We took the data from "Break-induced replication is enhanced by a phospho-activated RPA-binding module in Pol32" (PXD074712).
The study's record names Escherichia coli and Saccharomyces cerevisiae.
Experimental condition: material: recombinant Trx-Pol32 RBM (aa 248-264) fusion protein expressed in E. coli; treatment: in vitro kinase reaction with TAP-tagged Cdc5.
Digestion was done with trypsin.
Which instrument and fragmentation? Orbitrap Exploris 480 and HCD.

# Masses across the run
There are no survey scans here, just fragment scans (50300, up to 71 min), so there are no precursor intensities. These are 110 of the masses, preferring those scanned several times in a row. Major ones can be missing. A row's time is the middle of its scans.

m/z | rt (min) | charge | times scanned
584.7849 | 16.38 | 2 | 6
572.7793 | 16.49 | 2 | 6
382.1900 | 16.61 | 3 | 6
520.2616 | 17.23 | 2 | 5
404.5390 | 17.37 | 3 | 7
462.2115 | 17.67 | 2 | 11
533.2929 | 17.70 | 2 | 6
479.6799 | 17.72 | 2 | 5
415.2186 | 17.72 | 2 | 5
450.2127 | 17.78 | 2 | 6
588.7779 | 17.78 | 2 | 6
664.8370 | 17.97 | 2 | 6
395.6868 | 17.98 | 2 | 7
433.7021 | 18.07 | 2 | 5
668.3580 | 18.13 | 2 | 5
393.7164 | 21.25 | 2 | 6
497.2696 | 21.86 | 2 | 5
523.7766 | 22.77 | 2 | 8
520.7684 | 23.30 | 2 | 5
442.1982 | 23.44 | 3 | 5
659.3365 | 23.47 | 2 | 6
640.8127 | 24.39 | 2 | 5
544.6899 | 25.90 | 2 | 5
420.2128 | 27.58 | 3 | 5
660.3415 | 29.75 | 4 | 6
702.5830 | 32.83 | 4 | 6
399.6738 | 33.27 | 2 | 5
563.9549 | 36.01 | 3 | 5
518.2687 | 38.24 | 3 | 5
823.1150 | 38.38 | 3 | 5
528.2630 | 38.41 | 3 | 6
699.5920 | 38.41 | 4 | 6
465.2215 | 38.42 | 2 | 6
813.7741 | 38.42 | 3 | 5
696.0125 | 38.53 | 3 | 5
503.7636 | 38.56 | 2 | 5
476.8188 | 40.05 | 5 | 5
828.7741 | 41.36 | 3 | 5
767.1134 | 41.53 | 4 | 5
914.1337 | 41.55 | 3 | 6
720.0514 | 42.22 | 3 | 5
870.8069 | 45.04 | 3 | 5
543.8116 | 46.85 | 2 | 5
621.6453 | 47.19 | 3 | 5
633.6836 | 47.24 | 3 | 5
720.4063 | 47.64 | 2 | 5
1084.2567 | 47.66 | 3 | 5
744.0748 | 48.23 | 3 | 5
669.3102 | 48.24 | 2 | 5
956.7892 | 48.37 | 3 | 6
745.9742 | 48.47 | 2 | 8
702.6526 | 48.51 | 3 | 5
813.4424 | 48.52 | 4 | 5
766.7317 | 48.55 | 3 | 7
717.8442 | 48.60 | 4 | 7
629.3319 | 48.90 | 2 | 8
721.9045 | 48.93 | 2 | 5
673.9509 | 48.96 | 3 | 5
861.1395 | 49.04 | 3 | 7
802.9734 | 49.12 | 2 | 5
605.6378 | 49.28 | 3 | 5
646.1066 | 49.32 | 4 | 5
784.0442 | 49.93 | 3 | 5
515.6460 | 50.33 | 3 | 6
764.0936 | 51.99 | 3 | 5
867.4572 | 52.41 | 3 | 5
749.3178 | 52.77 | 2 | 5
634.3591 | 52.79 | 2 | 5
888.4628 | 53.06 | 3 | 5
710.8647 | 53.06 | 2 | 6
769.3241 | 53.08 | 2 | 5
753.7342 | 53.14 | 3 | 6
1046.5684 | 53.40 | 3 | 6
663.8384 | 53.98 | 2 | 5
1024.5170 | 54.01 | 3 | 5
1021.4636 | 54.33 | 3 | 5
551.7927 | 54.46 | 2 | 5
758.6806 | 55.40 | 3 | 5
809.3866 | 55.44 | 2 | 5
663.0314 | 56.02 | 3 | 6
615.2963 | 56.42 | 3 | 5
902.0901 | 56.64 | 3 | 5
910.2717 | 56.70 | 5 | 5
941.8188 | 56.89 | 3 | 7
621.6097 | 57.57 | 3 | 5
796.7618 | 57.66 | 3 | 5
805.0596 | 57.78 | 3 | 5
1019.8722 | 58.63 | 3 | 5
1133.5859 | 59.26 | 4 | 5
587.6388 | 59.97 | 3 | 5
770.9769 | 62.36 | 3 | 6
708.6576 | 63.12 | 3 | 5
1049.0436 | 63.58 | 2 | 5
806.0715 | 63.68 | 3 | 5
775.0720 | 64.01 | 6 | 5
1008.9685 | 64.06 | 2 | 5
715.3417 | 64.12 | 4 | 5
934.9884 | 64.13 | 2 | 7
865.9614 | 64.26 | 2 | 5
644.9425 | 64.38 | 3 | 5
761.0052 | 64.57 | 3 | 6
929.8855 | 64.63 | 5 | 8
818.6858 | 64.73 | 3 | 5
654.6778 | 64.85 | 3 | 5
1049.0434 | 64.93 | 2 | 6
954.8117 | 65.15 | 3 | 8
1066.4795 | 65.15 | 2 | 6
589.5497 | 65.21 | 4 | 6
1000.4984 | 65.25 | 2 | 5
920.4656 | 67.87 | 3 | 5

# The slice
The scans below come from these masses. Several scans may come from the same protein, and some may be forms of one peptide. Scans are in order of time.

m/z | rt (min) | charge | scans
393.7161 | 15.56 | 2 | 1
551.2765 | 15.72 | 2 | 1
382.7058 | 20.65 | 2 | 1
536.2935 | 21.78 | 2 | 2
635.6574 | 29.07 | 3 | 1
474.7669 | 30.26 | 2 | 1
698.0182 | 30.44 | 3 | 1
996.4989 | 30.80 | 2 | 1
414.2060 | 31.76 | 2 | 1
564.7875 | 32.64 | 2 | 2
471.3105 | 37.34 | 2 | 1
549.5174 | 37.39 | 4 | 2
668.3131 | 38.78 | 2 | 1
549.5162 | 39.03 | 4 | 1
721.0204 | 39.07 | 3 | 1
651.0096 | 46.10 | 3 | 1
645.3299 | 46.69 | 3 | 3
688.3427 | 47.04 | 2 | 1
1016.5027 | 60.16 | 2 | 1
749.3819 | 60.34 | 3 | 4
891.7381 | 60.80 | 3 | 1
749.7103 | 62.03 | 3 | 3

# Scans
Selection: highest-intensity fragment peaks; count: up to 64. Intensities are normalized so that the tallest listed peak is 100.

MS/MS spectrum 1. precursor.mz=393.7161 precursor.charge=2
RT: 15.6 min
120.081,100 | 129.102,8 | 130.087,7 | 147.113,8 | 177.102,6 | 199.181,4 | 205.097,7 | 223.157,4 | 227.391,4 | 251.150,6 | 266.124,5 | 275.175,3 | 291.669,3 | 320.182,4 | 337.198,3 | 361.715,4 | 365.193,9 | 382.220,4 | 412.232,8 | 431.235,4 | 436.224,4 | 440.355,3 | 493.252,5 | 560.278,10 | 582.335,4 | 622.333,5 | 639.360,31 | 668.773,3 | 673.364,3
Top hit: FGGIHQK - 0.95
From: UDP-N-acetylmuramate--L-alanyl-gamma-D-glutamyl-meso-2,6-diaminoheptandioate ligase (mpl, P37773)
Ion assignments:
120.08  imm. F
129.10  y1-H2O
130.09  y1-NH3
147.11  y1
177.10  a2
205.10  b2
223.16  internal-IH-CO
251.15  internal-IH
266.12  internal-HQ
275.18  y2
291.67  y5²⁺
320.18  y6²⁺
365.19  internal-GGIH
412.23  y3
582.34  y5
622.33  y6-NH3
639.36  y6

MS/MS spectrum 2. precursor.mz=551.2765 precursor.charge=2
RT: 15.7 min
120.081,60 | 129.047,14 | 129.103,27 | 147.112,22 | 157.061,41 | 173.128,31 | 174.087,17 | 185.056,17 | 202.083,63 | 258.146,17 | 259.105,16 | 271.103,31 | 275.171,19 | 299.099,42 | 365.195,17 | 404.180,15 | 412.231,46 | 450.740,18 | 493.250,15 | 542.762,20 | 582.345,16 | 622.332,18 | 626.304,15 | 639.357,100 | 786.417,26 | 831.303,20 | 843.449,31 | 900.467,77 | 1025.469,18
Compared with scan 1, this peptide measures about 315.12 Da heavier. The peaks in common include scan 1's y1, y2, y3, y5 and y6.
Top hit: SNGGFGGIHQK - 0.99
From: UDP-N-acetylmuramate--L-alanyl-gamma-D-glutamyl-meso-2,6-diaminoheptandioate ligase (mpl, P37773)
Ion assignments:
120.08  imm. F
129.10  y1-H2O
147.11  y1
174.09  a2
185.06  b2-NH3
202.08  b2
258.15  y2-NH3
259.11  b3
275.17  y2
299.10  b4-NH3
365.20  internal-GGIH
412.23  y3
450.74  y9²⁺
542.76  precursor-NH3²⁺
582.35  y5
622.33  y6-NH3
639.36  y6
786.42  y7
843.45  y8
900.47  y9

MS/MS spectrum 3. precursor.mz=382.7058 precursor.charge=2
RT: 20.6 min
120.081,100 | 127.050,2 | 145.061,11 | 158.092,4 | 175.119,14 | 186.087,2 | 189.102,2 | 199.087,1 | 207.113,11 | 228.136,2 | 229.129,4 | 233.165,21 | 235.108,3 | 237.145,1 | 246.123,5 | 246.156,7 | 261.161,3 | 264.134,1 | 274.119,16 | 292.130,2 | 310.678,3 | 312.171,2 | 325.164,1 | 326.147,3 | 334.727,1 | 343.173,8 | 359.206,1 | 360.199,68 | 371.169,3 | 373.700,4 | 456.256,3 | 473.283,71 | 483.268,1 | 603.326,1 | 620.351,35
Top hit: GSFINAR - 0.99
From: UDP-N-acetylmuramate--L-alanyl-gamma-D-glutamyl-meso-2,6-diaminoheptandioate ligase (mpl, P37773)
Ion assignments:
120.08  imm. F
127.05  b2-H2O
145.06  b2
158.09  y1-NH3
175.12  y1
186.09  internal-NA
207.11  internal-SF-CO
228.14  internal-IN
229.13  y2-NH3
233.17  internal-FI-CO
235.11  internal-SF
237.15  y4²⁺
246.16  y2
261.16  internal-FI
264.13  a3
274.12  b3-H2O
292.13  b3
310.68  y5²⁺
343.17  y3-NH3
360.20  y3
373.70  precursor-H2O²⁺
456.26  y4-NH3
473.28  y4
603.33  y5-NH3
620.35  y5

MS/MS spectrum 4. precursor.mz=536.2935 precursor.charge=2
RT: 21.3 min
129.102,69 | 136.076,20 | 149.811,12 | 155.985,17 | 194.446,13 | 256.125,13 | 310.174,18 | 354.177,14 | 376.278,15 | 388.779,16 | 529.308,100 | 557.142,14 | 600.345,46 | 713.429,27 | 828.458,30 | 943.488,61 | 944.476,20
Top hit: KDDLAPSLGR - 0.99
From: UDP-N-acetylmuramate--L-alanyl-gamma-D-glutamyl-meso-2,6-diaminoheptandioate ligase (mpl, P37773)
Ion assignments:
529.31  y5
600.35  y6
713.43  y7
828.46  y8
943.49  y9

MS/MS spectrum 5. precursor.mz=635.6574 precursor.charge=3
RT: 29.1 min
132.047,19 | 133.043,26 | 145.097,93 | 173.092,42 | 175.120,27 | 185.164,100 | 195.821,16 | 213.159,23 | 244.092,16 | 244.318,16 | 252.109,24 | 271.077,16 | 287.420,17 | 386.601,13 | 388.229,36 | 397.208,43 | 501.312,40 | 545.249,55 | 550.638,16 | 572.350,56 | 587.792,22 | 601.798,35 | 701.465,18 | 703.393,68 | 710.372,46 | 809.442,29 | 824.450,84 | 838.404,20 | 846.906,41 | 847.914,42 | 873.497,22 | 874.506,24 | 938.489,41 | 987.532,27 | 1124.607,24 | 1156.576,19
Top hit: LVGEHNMHNGLMAIAAAR - 0.99
From: UDP-N-acetylmuramate--L-alanyl-gamma-D-glutamyl-meso-2,6-diaminoheptandioate ligase (mpl, P37773)
Ion assignments:
175.12  y1
185.16  a2
213.16  b2
252.11  internal-HN
388.23  y4
501.31  y5
545.25  b10²⁺
572.35  y6
601.80  b11²⁺
703.39  y7
838.40  y16-NH3²⁺
846.91  y16²⁺
873.50  y9
874.51  y9 isotope
987.53  y10
1124.61  y11

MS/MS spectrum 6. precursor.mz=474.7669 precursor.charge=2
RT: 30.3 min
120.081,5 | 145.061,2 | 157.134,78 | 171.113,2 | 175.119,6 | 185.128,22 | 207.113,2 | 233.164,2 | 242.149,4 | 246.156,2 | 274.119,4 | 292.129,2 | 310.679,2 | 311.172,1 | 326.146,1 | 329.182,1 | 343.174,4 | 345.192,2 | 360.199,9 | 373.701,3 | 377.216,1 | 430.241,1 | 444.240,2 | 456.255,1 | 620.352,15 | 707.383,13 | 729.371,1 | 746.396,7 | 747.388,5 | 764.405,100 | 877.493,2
Compared with scan 3, the neutral mass is about 184.12 Da heavier. Recurring here: scan 3's y1, y2, y3, y5 and y5²⁺. Moved by the same mass: scan 3's b2 to 329.18 (b4 here).
Top hit: ALGSFINAR - 0.99
From: UDP-N-acetylmuramate--L-alanyl-gamma-D-glutamyl-meso-2,6-diaminoheptandioate ligase (mpl, P37773)
Ion assignments:
120.08  imm. F
145.06  internal-GS
157.13  a2
171.11  internal-LG
175.12  y1
185.13  b2
242.15  b3
246.16  y2
274.12  internal-GSF-H2O
292.13  internal-GSF
310.68  y5²⁺
311.17  b4-H2O
329.18  b4
343.17  y3-NH3
345.19  y6-H2O²⁺
360.20  y3
373.70  y7-H2O²⁺
430.24  y8-H2O²⁺
456.26  y4-NH3
620.35  y5
707.38  y6
746.40  y7-H2O
764.41  y7
877.49  y8

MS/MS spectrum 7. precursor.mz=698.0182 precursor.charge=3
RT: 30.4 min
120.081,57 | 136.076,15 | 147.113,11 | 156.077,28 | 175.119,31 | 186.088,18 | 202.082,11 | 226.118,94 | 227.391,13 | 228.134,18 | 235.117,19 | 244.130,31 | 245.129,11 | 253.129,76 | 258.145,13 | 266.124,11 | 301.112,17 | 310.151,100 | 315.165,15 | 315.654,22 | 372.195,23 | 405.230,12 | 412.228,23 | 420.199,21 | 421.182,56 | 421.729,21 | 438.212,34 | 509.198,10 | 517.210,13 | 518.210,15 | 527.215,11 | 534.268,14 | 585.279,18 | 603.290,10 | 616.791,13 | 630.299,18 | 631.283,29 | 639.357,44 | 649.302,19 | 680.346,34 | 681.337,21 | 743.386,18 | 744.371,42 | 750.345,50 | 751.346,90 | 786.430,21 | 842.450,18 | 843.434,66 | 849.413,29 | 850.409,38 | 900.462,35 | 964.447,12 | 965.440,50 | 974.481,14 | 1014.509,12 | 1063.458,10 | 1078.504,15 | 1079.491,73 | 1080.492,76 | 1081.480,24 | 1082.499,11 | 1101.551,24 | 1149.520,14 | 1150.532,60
Relative to scan 2, this peptide measures about 990.49 Da heavier. The peaks in common include that scan's y1, y3, y6, y7, y8 and y9.
Top hit: QPGDHILVMSNGGFGGIHQK - 0.99
From: UDP-N-acetylmuramate--L-alanyl-gamma-D-glutamyl-meso-2,6-diaminoheptandioate ligase (mpl, P37773)
Ion assignments:
120.08  imm. F
147.11  y1
226.12  b2
228.13  internal-GGI
258.15  y2-NH3
315.65  b6-H2O²⁺
372.20  b7-H2O²⁺
412.23  y3
421.73  b8-H2O²⁺
517.21  b5-H2O
616.79  y12²⁺
630.30  b6-H2O
631.28  b6-NH3
639.36  y6
743.39  b7-H2O
744.37  b7-NH3
786.43  y7
842.45  b8-H2O
843.43  y8
900.46  y9
964.45  b19-H2O²⁺
974.48  b9-NH3
1014.51  y10
1101.55  y11

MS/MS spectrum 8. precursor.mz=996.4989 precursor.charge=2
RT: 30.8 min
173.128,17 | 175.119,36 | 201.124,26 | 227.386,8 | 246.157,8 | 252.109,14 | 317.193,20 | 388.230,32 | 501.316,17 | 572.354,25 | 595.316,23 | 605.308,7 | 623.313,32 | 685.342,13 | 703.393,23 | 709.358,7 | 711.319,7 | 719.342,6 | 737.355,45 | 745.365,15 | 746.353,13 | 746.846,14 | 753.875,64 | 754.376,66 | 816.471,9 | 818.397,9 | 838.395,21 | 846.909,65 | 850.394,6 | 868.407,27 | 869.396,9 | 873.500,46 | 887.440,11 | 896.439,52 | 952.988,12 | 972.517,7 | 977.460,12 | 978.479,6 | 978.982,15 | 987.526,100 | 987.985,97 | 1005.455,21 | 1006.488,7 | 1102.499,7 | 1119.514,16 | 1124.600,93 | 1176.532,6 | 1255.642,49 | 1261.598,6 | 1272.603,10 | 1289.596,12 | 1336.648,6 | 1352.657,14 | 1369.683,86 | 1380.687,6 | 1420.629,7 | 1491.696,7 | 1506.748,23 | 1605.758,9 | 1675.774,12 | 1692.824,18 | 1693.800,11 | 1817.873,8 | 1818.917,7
Relative to scan 5, the neutral mass is about 87.03 Da heavier. Shared peaks include scan 5's y4, y5, y6, y7, y9, y10, y11 and y16²⁺.
Top hit: SLVGEHNMHNGLMAIAAAR - 0.99
From: UDP-N-acetylmuramate--L-alanyl-gamma-D-glutamyl-meso-2,6-diaminoheptandioate ligase (mpl, P37773)
Ion assignments:
173.13  a2
175.12  y1
201.12  b2
246.16  y2
252.11  internal-HN
317.19  y3
388.23  y4
501.32  y5
572.35  y6
605.31  b6-H2O
623.31  b6
685.34  y13²⁺
703.39  y7
709.36  a7
719.34  b7-H2O
737.36  b7
745.37  y14-NH3²⁺
746.35  b14²⁺
753.88  y14²⁺
754.38  y14²⁺ isotope
816.47  y8
818.40  y15²⁺
838.40  b16²⁺
846.91  y16²⁺
850.39  b8-H2O
868.41  b8
873.50  y9
887.44  y17-H2O²⁺
896.44  y17²⁺
952.99  y18²⁺
977.46  a9
987.53  y10
987.99  precursor-NH3²⁺
1005.46  b9
1119.51  b10
1124.60  y11
1176.53  b11
1255.64  y12
1272.60  b12-NH3
1289.60  b12
1352.66  y13-NH3
1369.68  y13
1420.63  b13
1491.70  b14
1506.75  y14
1675.77  b16
1692.82  y16
1817.87  b18

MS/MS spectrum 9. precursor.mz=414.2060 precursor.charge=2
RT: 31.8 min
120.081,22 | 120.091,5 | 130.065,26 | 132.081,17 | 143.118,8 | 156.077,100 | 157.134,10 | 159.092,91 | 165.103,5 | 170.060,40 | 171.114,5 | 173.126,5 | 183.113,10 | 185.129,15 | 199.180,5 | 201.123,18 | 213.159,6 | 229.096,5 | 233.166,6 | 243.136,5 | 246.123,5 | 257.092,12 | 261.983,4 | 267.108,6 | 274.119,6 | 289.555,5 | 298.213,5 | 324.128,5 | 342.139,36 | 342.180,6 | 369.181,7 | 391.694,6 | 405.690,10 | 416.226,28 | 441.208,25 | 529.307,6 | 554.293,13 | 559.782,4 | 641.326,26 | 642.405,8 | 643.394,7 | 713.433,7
Top hit: WSLVGEH - 0.99
From: UDP-N-acetylmuramate--L-alanyl-gamma-D-glutamyl-meso-2,6-diaminoheptandioate ligase (mpl, P37773)
Ion assignments:
156.08  y1
159.09  imm. W
183.11  internal-SL-H2O
201.12  internal-SL
213.16  internal-LV
246.12  a2
267.11  y2-H2O
274.12  b2
324.13  y3-H2O
342.14  y3
405.69  precursor-NH3²⁺
441.21  y4
554.29  y5
641.33  y6

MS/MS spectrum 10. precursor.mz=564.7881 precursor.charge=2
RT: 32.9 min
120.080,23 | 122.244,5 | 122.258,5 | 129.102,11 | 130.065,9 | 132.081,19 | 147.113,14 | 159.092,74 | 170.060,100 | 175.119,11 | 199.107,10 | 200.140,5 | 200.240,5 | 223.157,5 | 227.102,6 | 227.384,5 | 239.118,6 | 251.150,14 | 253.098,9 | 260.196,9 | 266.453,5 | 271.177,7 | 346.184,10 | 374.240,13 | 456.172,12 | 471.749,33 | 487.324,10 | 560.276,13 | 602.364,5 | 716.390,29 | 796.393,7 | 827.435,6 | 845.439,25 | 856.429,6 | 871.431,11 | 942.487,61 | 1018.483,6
Top hit: WPENDINLK - 0.99
From: UDP-N-acetylmuramate--L-alanyl-gamma-D-glutamyl-meso-2,6-diaminoheptandioate ligase (mpl, P37773)
Ion assignments:
129.10  y1-H2O
147.11  y1
159.09  imm. W
199.11  internal-PE-CO
227.10  internal-PE
260.20  y2
374.24  y3
456.17  internal-PEND
471.75  y8²⁺
487.32  y4
716.39  y6
827.44  y7-H2O
845.44  y7
942.49  y8

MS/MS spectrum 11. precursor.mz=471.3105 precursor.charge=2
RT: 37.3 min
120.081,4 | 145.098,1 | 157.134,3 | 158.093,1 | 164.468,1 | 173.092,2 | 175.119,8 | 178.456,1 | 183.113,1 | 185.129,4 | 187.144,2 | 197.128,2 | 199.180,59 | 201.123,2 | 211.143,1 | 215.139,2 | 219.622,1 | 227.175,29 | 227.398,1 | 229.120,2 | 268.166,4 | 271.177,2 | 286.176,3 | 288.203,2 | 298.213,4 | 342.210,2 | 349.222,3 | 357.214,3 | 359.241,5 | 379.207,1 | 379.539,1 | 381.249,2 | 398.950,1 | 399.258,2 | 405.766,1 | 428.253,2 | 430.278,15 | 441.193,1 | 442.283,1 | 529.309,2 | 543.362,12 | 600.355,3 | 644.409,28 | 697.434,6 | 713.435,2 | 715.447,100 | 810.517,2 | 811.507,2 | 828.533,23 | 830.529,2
Top hit: ILATLAALR - 0.99
From: UDP-N-acetylmuramate--L-alanyl-gamma-D-glutamyl-meso-2,6-diaminoheptandioate ligase (mpl, P37773)
Ion assignments:
145.10  internal-AT-CO
157.13  internal-LA-CO
158.09  y1-NH3
173.09  internal-AT
175.12  y1
185.13  internal-LA
187.14  internal-TL-CO
197.13  internal-TL-H2O
199.18  a2
215.14  internal-TL
227.18  b2
268.17  internal-LAT-H2O
271.18  y2-NH3
286.18  internal-LAT
288.20  y2
298.21  b3
342.21  y3-NH3
349.22  y7-H2O²⁺
357.21  internal-ATLA
359.24  y3
381.25  b4-H2O
399.26  b4
405.77  y8-H2O²⁺
430.28  y4
543.36  y5
644.41  y6
697.43  y7-H2O
715.45  y7
810.52  y8-H2O
811.51  y8-NH3
828.53  y8

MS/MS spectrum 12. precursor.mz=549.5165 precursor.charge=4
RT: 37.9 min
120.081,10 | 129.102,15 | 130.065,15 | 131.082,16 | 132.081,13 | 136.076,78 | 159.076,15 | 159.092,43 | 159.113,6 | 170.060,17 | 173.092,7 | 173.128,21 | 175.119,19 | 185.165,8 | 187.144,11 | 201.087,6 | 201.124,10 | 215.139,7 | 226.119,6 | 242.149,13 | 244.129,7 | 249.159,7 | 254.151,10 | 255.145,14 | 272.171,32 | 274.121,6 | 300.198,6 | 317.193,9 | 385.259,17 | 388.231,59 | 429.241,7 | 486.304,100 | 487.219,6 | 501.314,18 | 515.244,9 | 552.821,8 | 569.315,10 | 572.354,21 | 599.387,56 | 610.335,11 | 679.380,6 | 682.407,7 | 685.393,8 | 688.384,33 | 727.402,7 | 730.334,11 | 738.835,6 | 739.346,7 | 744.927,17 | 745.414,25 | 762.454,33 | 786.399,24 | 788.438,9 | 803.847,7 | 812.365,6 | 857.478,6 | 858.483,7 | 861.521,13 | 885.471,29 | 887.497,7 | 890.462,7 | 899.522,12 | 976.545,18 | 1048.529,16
Against scan 8, this peptide measures about 203.05 Da heavier. Shared peaks include that scan's y1, y3, y4, y5 and y6.
Top hit: WSLVGEHNMHN(+0.98)GLM(+15.99)AIAAAR - 0.70; else WSLVGEHN(+0.98)MHNGLM(+15.99)AIAAAR - 0.15
From: UDP-N-acetylmuramate--L-alanyl-gamma-D-glutamyl-meso-2,6-diaminoheptandioate ligase (mpl, P37773)
Ion assignments, taking the likeliest candidate:
159.09  imm. W
175.12  y1
274.12  b2
317.19  y3
388.23  y4
501.31  y5
572.35  y6
730.33  b13-NH3²⁺
738.84  b13²⁺
803.85  b14-NH3²⁺
812.37  b14²⁺

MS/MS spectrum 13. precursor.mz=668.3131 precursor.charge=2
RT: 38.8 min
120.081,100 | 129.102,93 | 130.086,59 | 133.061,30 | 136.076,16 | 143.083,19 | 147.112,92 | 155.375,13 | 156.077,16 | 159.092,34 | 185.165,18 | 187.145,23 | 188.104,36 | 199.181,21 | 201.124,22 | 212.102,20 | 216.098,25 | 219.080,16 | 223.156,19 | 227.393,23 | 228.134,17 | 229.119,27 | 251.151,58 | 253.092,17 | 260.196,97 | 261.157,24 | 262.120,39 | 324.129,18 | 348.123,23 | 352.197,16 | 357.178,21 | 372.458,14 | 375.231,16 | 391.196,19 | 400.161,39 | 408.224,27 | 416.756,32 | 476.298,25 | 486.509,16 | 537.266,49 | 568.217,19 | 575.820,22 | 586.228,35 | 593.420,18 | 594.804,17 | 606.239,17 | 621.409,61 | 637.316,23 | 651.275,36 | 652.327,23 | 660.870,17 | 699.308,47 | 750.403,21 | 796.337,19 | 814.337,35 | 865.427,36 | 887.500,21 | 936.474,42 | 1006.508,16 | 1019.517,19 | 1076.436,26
Top hit: FDHADIFDDLK - 0.99
From: UDP-N-acetylmuramate--L-alanyl-gamma-D-glutamyl-meso-2,6-diaminoheptandioate ligase (mpl, P37773)
Ion assignments:
120.08  imm. F
129.10  y1-H2O
130.09  y1-NH3
147.11  y1
260.20  y2
324.13  internal-DHA
375.23  y3
400.16  b3
537.27  y9²⁺
568.22  b5-H2O
586.23  b5
637.32  y5
699.31  b6
750.40  y6
865.43  y7
936.47  y8
1076.44  b9

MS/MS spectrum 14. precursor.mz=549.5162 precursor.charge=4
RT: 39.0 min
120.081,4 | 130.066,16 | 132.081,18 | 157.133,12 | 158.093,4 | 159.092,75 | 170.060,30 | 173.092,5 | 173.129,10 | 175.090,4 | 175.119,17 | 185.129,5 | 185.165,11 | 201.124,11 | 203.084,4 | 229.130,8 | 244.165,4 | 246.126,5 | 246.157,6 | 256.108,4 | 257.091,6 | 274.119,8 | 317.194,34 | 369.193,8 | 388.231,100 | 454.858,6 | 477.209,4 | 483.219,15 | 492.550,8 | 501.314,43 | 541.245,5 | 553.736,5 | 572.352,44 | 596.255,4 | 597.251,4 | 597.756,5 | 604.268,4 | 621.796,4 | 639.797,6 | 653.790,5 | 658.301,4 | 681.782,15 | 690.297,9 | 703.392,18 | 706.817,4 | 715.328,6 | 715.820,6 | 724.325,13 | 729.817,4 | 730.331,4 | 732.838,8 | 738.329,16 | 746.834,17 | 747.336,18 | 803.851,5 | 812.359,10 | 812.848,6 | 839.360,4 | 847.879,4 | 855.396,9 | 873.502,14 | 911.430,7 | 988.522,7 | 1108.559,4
Against scan 8, the neutral mass is about 203.05 Da heavier. Shared peaks include scan 8's y1, y2, y3, y4, y5, y6, y7 and y9. Shifted by that mass, divided by the ion's charge: that scan's b14²⁺ to 847.88 (b15²⁺ here), y14²⁺ to 855.40 (y16²⁺ here).
Top hit: WSLVGEHNM(+15.99)HN(+0.98)GLMAIAAAR - 0.98
From: UDP-N-acetylmuramate--L-alanyl-gamma-D-glutamyl-meso-2,6-diaminoheptandioate ligase (mpl, P37773)
Ion assignments:
157.13  internal-AI-CO
158.09  y1-NH3
159.09  imm. W
173.13  internal-SL-CO
175.09  internal-MA-CO
175.12  y1
185.13  internal-AI
201.12  internal-SL
203.08  internal-MA
229.13  y2-NH3
246.13  a2
246.16  y2
256.11  b2-H2O
274.12  b2
317.19  y3
369.19  b3-H2O
388.23  y4
501.31  y5
572.35  y6
604.27  b10²⁺
681.78  b12-NH3²⁺
690.30  b12²⁺
703.39  y7
738.33  b13-NH3²⁺
746.83  b13²⁺
747.34  b13²⁺ isotope
803.85  b14-NH3²⁺
812.36  b14²⁺
839.36  b15-NH3²⁺
847.88  b15²⁺
855.40  y16²⁺
873.50  y9
988.52  y10
1108.56  y11-NH3

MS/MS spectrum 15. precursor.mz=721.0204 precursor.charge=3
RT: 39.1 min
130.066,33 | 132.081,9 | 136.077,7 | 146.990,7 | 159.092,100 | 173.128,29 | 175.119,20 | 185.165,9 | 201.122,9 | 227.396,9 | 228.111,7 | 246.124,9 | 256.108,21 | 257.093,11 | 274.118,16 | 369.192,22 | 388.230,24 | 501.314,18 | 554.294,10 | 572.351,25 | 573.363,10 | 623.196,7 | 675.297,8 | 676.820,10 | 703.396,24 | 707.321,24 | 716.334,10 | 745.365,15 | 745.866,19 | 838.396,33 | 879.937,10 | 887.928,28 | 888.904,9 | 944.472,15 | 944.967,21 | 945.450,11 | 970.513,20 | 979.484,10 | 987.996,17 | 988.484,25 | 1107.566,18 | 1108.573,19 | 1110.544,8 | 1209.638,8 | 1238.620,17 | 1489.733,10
Against scan 8, the neutral mass is about 169.06 Da heavier. The peaks in common include that scan's y1, y4, y5, y6 and y7. Moved by the same mass, divided by the ion's charge: scan 8's y14²⁺ to 838.40 (y16²⁺ here).
Top hit: WSLVGEHNMHN(-17.03)GLMAIAAAR - 0.70
From: UDP-N-acetylmuramate--L-alanyl-gamma-D-glutamyl-meso-2,6-diaminoheptandioate ligase (mpl, P37773), if the peptide is right
Ion assignments:
159.09  imm. W
173.13  internal-SL-CO
175.12  y1
201.12  internal-SL
246.12  a2
256.11  b2-H2O
274.12  b2
369.19  b3-H2O
388.23  y4
501.31  y5
554.29  y11²⁺
572.35  y6
676.82  y13²⁺
703.40  y7
745.37  y14²⁺
745.87  y14²⁺ isotope
838.40  y16²⁺
887.93  y17²⁺
944.47  y18²⁺
944.97  y18²⁺ isotope
970.51  y10
979.48  y19-NH3²⁺
988.00  y19²⁺
1107.57  y11
1108.57  y11 isotope
1238.62  y12
1489.73  y14

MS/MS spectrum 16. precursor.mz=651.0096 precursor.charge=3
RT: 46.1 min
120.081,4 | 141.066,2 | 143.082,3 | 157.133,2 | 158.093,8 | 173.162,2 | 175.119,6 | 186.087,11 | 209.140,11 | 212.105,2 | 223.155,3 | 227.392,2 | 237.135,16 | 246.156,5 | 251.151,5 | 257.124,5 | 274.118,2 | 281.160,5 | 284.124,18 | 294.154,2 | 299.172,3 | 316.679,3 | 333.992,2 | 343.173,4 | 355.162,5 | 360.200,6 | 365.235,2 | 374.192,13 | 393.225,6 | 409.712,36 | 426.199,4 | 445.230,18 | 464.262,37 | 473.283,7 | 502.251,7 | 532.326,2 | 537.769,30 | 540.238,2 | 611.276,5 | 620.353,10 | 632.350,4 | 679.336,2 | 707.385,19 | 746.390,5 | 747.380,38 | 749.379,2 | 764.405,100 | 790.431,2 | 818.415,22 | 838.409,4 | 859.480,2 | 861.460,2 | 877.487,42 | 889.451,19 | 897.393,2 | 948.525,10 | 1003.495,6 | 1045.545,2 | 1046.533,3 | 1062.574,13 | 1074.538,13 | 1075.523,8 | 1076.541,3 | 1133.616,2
Relative to scan 6, the neutral mass is about 1002.49 Da heavier. The peaks in common include that scan's y1, y2, y3, y5, y6, y7 and y8.
Top hit: HVGVAPADAANALGSFINAR - 0.99
From: UDP-N-acetylmuramate--L-alanyl-gamma-D-glutamyl-meso-2,6-diaminoheptandioate ligase (mpl, P37773)
Ion assignments:
120.08  imm. F
143.08  internal-AA
158.09  y1-NH3
175.12  y1
186.09  internal-AN
209.14  a2
237.14  b2
246.16  y2
257.12  internal-AAN
281.16  b6²⁺
284.12  internal-PAD
294.15  b3
299.17  internal-NAL
316.68  b7²⁺
343.17  y3-NH3
355.16  internal-APAD
360.20  y3
374.19  b8²⁺
393.23  b4
409.71  b9²⁺
426.20  internal-PADAA
445.23  b10²⁺
464.26  b5
473.28  y4
502.25  b11²⁺
537.77  b12²⁺
540.24  internal-PADAAN
620.35  y5
632.35  b7
707.39  y6
746.39  y7-H2O
747.38  b8
764.41  y7
818.42  b9
859.48  y8-H2O
861.46  a10
877.49  y8
889.45  b10
948.53  y9
1003.50  b11
1045.55  y10-NH3
1046.53  a12
1062.57  y10
1074.54  b12
1133.62  y11

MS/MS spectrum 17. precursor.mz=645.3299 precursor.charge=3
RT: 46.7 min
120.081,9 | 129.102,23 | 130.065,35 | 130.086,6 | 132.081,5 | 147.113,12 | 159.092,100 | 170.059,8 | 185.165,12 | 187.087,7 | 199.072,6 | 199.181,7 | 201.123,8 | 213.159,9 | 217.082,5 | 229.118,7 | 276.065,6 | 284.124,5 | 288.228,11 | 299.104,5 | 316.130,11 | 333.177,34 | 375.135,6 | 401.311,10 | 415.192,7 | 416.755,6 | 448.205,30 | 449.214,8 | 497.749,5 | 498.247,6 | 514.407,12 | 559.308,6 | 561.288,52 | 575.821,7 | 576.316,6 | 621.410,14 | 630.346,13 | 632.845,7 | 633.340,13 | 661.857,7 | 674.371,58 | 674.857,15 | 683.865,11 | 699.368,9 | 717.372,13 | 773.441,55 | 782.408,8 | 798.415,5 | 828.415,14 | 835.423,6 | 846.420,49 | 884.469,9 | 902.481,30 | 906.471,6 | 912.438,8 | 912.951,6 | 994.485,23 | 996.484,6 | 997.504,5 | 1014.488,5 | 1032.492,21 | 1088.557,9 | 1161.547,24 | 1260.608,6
Top hit: KLTTDASEWEVLLDGEK - 0.99
From: UDP-N-acetylmuramate--L-alanyl-gamma-D-glutamyl-meso-2,6-diaminoheptandioate ligase (mpl, P37773)
Ion assignments:
129.10  y1-H2O
130.09  y1-NH3
147.11  y1
159.09  imm. W
185.17  internal-VL-CO
199.07  internal-TD-H2O
201.12  internal-EV-CO
213.16  internal-VL
217.08  internal-TD
229.12  internal-EV
316.13  internal-EW
333.18  y3
448.21  y4
559.31  b5
561.29  y5
630.35  b6
674.37  y6
699.37  b7-H2O
717.37  b7
773.44  y7
828.42  b8-H2O
846.42  b8
884.47  y8-H2O
902.48  y8
1014.49  b9-H2O
1032.49  b9
1088.56  y9
1161.55  b10
1260.61  b11

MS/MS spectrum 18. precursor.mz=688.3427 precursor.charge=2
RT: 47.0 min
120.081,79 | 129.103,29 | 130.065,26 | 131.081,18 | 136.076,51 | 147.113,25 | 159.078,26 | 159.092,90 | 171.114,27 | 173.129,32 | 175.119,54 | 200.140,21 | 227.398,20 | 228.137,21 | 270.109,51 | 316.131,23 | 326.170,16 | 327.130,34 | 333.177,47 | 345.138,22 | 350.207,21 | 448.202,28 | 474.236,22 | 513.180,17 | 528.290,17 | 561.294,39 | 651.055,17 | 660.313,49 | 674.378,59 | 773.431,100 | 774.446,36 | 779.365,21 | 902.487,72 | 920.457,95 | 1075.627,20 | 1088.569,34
Against scan 17, the neutral mass is about 558.30 Da lighter. The peaks in common include scan 17's y1, y3, y4, y5, y6, y7, y8 and y9. Moved by the same mass: scan 17's b7 to 159.08 (b2 here).
Top hit: ASEWEVLLDGEK - 0.99
From: UDP-N-acetylmuramate--L-alanyl-gamma-D-glutamyl-meso-2,6-diaminoheptandioate ligase (mpl, P37773)
Ion assignments:
129.10  y1-H2O
131.08  a2
147.11  y1
159.08  b2
159.09  imm. W
270.11  b3-H2O
316.13  internal-EW
333.18  y3
448.20  y4
561.29  y5
674.38  y6
773.43  y7
902.49  y8
1088.57  y9

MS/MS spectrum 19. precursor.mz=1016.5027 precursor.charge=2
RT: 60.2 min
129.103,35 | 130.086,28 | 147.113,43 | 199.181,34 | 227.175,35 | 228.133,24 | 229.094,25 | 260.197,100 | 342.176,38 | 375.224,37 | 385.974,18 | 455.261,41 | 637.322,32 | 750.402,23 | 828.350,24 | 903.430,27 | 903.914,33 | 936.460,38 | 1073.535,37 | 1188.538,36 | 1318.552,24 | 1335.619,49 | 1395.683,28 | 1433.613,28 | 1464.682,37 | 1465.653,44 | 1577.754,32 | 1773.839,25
Against scan 13, the neutral mass is about 696.38 Da heavier. The peaks in common include scan 13's y1, y2, y3, y5, y6 and y8. Shifted by that mass: scan 13's b6 to 1395.68 (b12 here).
Top hit: ILNNLEFDHADIFDDLK - 0.99
From: UDP-N-acetylmuramate--L-alanyl-gamma-D-glutamyl-meso-2,6-diaminoheptandioate ligase (mpl, P37773)
Ion assignments:
129.10  y1-H2O
130.09  y1-NH3
147.11  y1
199.18  a2
227.18  b2
228.13  internal-LN
229.09  internal-NN
260.20  y2
342.18  internal-LNN
375.22  y3
455.26  b4
637.32  y5
750.40  y6
903.43  y15²⁺
936.46  y8
1073.54  y9
1188.54  y10
1335.62  y11
1395.68  b12
1464.68  y12
1577.75  y13

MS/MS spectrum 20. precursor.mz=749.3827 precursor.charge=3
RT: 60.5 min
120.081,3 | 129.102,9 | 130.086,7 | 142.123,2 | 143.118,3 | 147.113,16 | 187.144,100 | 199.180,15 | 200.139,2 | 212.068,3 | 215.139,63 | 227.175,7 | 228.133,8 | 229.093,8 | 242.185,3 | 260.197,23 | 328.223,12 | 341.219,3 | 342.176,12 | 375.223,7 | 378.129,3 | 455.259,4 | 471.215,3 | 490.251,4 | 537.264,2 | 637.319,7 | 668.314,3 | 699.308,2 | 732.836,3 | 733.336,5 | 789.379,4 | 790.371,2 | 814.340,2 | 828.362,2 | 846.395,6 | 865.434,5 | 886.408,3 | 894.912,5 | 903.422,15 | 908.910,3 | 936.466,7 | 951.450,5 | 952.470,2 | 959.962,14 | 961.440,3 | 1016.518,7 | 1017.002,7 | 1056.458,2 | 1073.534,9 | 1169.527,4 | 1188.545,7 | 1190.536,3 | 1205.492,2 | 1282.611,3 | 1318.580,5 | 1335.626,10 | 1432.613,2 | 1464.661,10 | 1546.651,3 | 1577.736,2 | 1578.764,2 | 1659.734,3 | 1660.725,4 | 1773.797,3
Compared with scan 19, the neutral mass is about 214.14 Da heavier. Recurring here: scan 19's y5, y8, y9, y10, y11, y12, y13 and y15²⁺.
Top hit: TLILNNLEFDHADIFDDLK - 0.99
From: UDP-N-acetylmuramate--L-alanyl-gamma-D-glutamyl-meso-2,6-diaminoheptandioate ligase (mpl, P37773)
Ion assignments:
120.08  imm. F
129.10  y1-H2O
130.09  y1-NH3
147.11  y1
187.14  a2
199.18  internal-LI-CO
200.14  internal-LN-CO
215.14  b2
227.18  internal-LI
228.13  internal-LN
229.09  internal-NN
242.19  y2-H2O
260.20  y2
328.22  b3
341.22  internal-ILN
342.18  internal-LNN
375.22  y3
378.13  internal-FDD
455.26  internal-ILNN
490.25  y4
537.26  y9²⁺
637.32  y5
668.31  y11²⁺
732.84  y12²⁺
733.34  y12²⁺ isotope
789.38  y13²⁺
846.40  y14²⁺
865.43  y7
894.91  y15-NH3²⁺
903.42  y15²⁺
936.47  y8
951.45  y16-NH3²⁺
959.96  y16²⁺
1073.53  y9
1188.55  y10
1318.58  y11-NH3
1335.63  y11
1464.66  y12
1577.74  y13

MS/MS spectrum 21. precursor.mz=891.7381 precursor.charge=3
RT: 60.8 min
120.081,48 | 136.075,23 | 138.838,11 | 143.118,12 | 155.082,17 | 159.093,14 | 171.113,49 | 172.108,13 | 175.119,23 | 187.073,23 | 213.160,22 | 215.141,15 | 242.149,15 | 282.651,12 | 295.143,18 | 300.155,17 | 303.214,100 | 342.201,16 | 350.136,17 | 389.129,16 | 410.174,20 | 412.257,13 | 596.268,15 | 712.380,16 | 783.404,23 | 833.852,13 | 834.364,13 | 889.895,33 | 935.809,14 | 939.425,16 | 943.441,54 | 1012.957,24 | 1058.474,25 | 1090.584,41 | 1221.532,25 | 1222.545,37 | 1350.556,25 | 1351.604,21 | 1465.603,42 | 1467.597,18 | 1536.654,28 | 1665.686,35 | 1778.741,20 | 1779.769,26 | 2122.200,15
Top hit: LGESDFFVIEADEYDC(+57.02)AFFDKR - 0.90
From: UDP-N-acetylmuramate--L-alanyl-gamma-D-glutamyl-meso-2,6-diaminoheptandioate ligase (mpl, P37773)
Ion assignments:
120.08  imm. F
136.08  imm. Y
143.12  a2
171.11  b2
175.12  y1
187.07  internal-GE
213.16  internal-VI
295.14  internal-FF
300.16  b3
303.21  y2
342.20  internal-VIE
350.14  internal-SDF
389.13  internal-GESD
410.17  internal-DFF
712.38  y5
783.40  y6
889.90  y14²⁺
939.43  y15²⁺
943.44  y7
1012.96  y16²⁺
1058.47  y8
1221.53  y9
1222.55  y9 isotope
1350.56  y10
1465.60  y11
1536.65  y12
1665.69  y13
1778.74  y14

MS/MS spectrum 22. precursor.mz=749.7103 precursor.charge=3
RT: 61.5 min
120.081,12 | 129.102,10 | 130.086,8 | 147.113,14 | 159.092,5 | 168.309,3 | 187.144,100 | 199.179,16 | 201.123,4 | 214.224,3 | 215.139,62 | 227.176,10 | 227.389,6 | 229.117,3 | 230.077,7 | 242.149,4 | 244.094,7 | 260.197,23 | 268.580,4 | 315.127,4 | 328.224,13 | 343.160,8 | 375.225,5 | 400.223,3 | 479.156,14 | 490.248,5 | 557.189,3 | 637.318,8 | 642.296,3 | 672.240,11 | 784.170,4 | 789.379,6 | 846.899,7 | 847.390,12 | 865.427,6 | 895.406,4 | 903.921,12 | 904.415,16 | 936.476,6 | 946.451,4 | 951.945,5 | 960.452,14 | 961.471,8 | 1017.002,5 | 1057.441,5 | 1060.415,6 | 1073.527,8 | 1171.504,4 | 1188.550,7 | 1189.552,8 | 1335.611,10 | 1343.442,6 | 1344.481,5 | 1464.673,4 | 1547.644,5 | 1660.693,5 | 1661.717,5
Compared with scan 20, this peptide measures about 0.98 Da heavier. The peaks in common include that scan's y5, y7, y8, y9, y10, y11, y12 and y13²⁺. Shifted by that mass, divided by the ion's charge: that scan's y14²⁺ to 846.90, y15²⁺ to 903.92, y16²⁺ to 960.45.
Top hit: TLILNN(+0.98)LEFDHADIFDDLK - 0.75; else TLILN(+0.98)NLEFDHADIFDDLK - 0.20
From: UDP-N-acetylmuramate--L-alanyl-gamma-D-glutamyl-meso-2,6-diaminoheptandioate ligase (mpl, P37773)
Ion assignments, taking the likeliest candidate:
120.08  imm. F
129.10  y1-H2O
130.09  y1-NH3
147.11  y1
187.14  a2
199.18  internal-LI-CO
201.12  internal-N(+0.98)L-CO
215.14  b2
227.18  internal-LI
229.12  internal-N(+0.98)L
230.08  internal-NN(+0.98)
260.20  y2
328.22  b3
343.16  internal-LNN(+0.98)
375.23  y3
490.25  y4
637.32  y5
789.38  y13²⁺
846.90  y14²⁺
865.43  y7
895.41  y15-NH3²⁺
903.92  y15²⁺
904.42  y15²⁺ isotope
936.48  y8
951.95  y16-NH3²⁺
960.45  y16²⁺
1017.00  y17²⁺
1073.53  y9
1188.55  y10
1189.55  y10 isotope
1335.61  y11
1464.67  y12

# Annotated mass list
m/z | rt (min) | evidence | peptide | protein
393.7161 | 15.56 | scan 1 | FGGIHQK | mpl
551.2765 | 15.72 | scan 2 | SNGGFGGIHQK | mpl
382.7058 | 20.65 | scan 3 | GSFINAR | mpl
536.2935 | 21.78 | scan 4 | KDDLAPSLGR | mpl
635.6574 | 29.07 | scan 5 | LVGEHNMHNGLMAIAAAR | mpl
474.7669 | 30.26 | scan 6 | ALGSFINAR | mpl
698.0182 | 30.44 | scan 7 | QPGDHILVMSNGGFGGIHQK | mpl
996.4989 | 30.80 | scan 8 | SLVGEHNMHNGLMAIAAAR | mpl
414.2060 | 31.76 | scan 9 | WSLVGEH | mpl
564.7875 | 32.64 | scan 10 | WPENDINLK | mpl
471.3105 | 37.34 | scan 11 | ILATLAALR | mpl
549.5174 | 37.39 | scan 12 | WSLVGEHNMHN(+0.98)GLM(+15.99)AIAAAR (site uncertain) | mpl
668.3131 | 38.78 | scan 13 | FDHADIFDDLK | mpl
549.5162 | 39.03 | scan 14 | WSLVGEHNM(+15.99)HN(+0.98)GLMAIAAAR | mpl
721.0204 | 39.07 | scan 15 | WSLVGEHNMHN(-17.03)GLMAIAAAR (uncertain) | mpl, if the peptide is right
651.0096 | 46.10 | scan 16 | HVGVAPADAANALGSFINAR | mpl
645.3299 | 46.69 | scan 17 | KLTTDASEWEVLLDGEK | mpl
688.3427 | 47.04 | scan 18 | ASEWEVLLDGEK | mpl
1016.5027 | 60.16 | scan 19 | ILNNLEFDHADIFDDLK | mpl
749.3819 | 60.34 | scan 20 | TLILNNLEFDHADIFDDLK | mpl
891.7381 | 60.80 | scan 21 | LGESDFFVIEADEYDC(+57.02)AFFDKR | mpl
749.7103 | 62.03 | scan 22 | TLILNN(+0.98)LEFDHADIFDDLK (site uncertain) | mpl

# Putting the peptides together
- Scans 1, 2, 3, 4, 5, 6, 7, 8, 9, 10, 11, 12, 13, 14, 16, 17, 18, 19, 20, 21 and 22: 19 peptides of UDP-N-acetylmuramate--L-alanyl-gamma-D-glutamyl-meso-2,6-diaminoheptandioate ligase (mpl, P37773). These scans cover residues 149-170, 180-198, 219-227, 251-267, 273-312, 337-345, 371-380 and 425-444 of its 457 residues. Scan 15 may belong here too.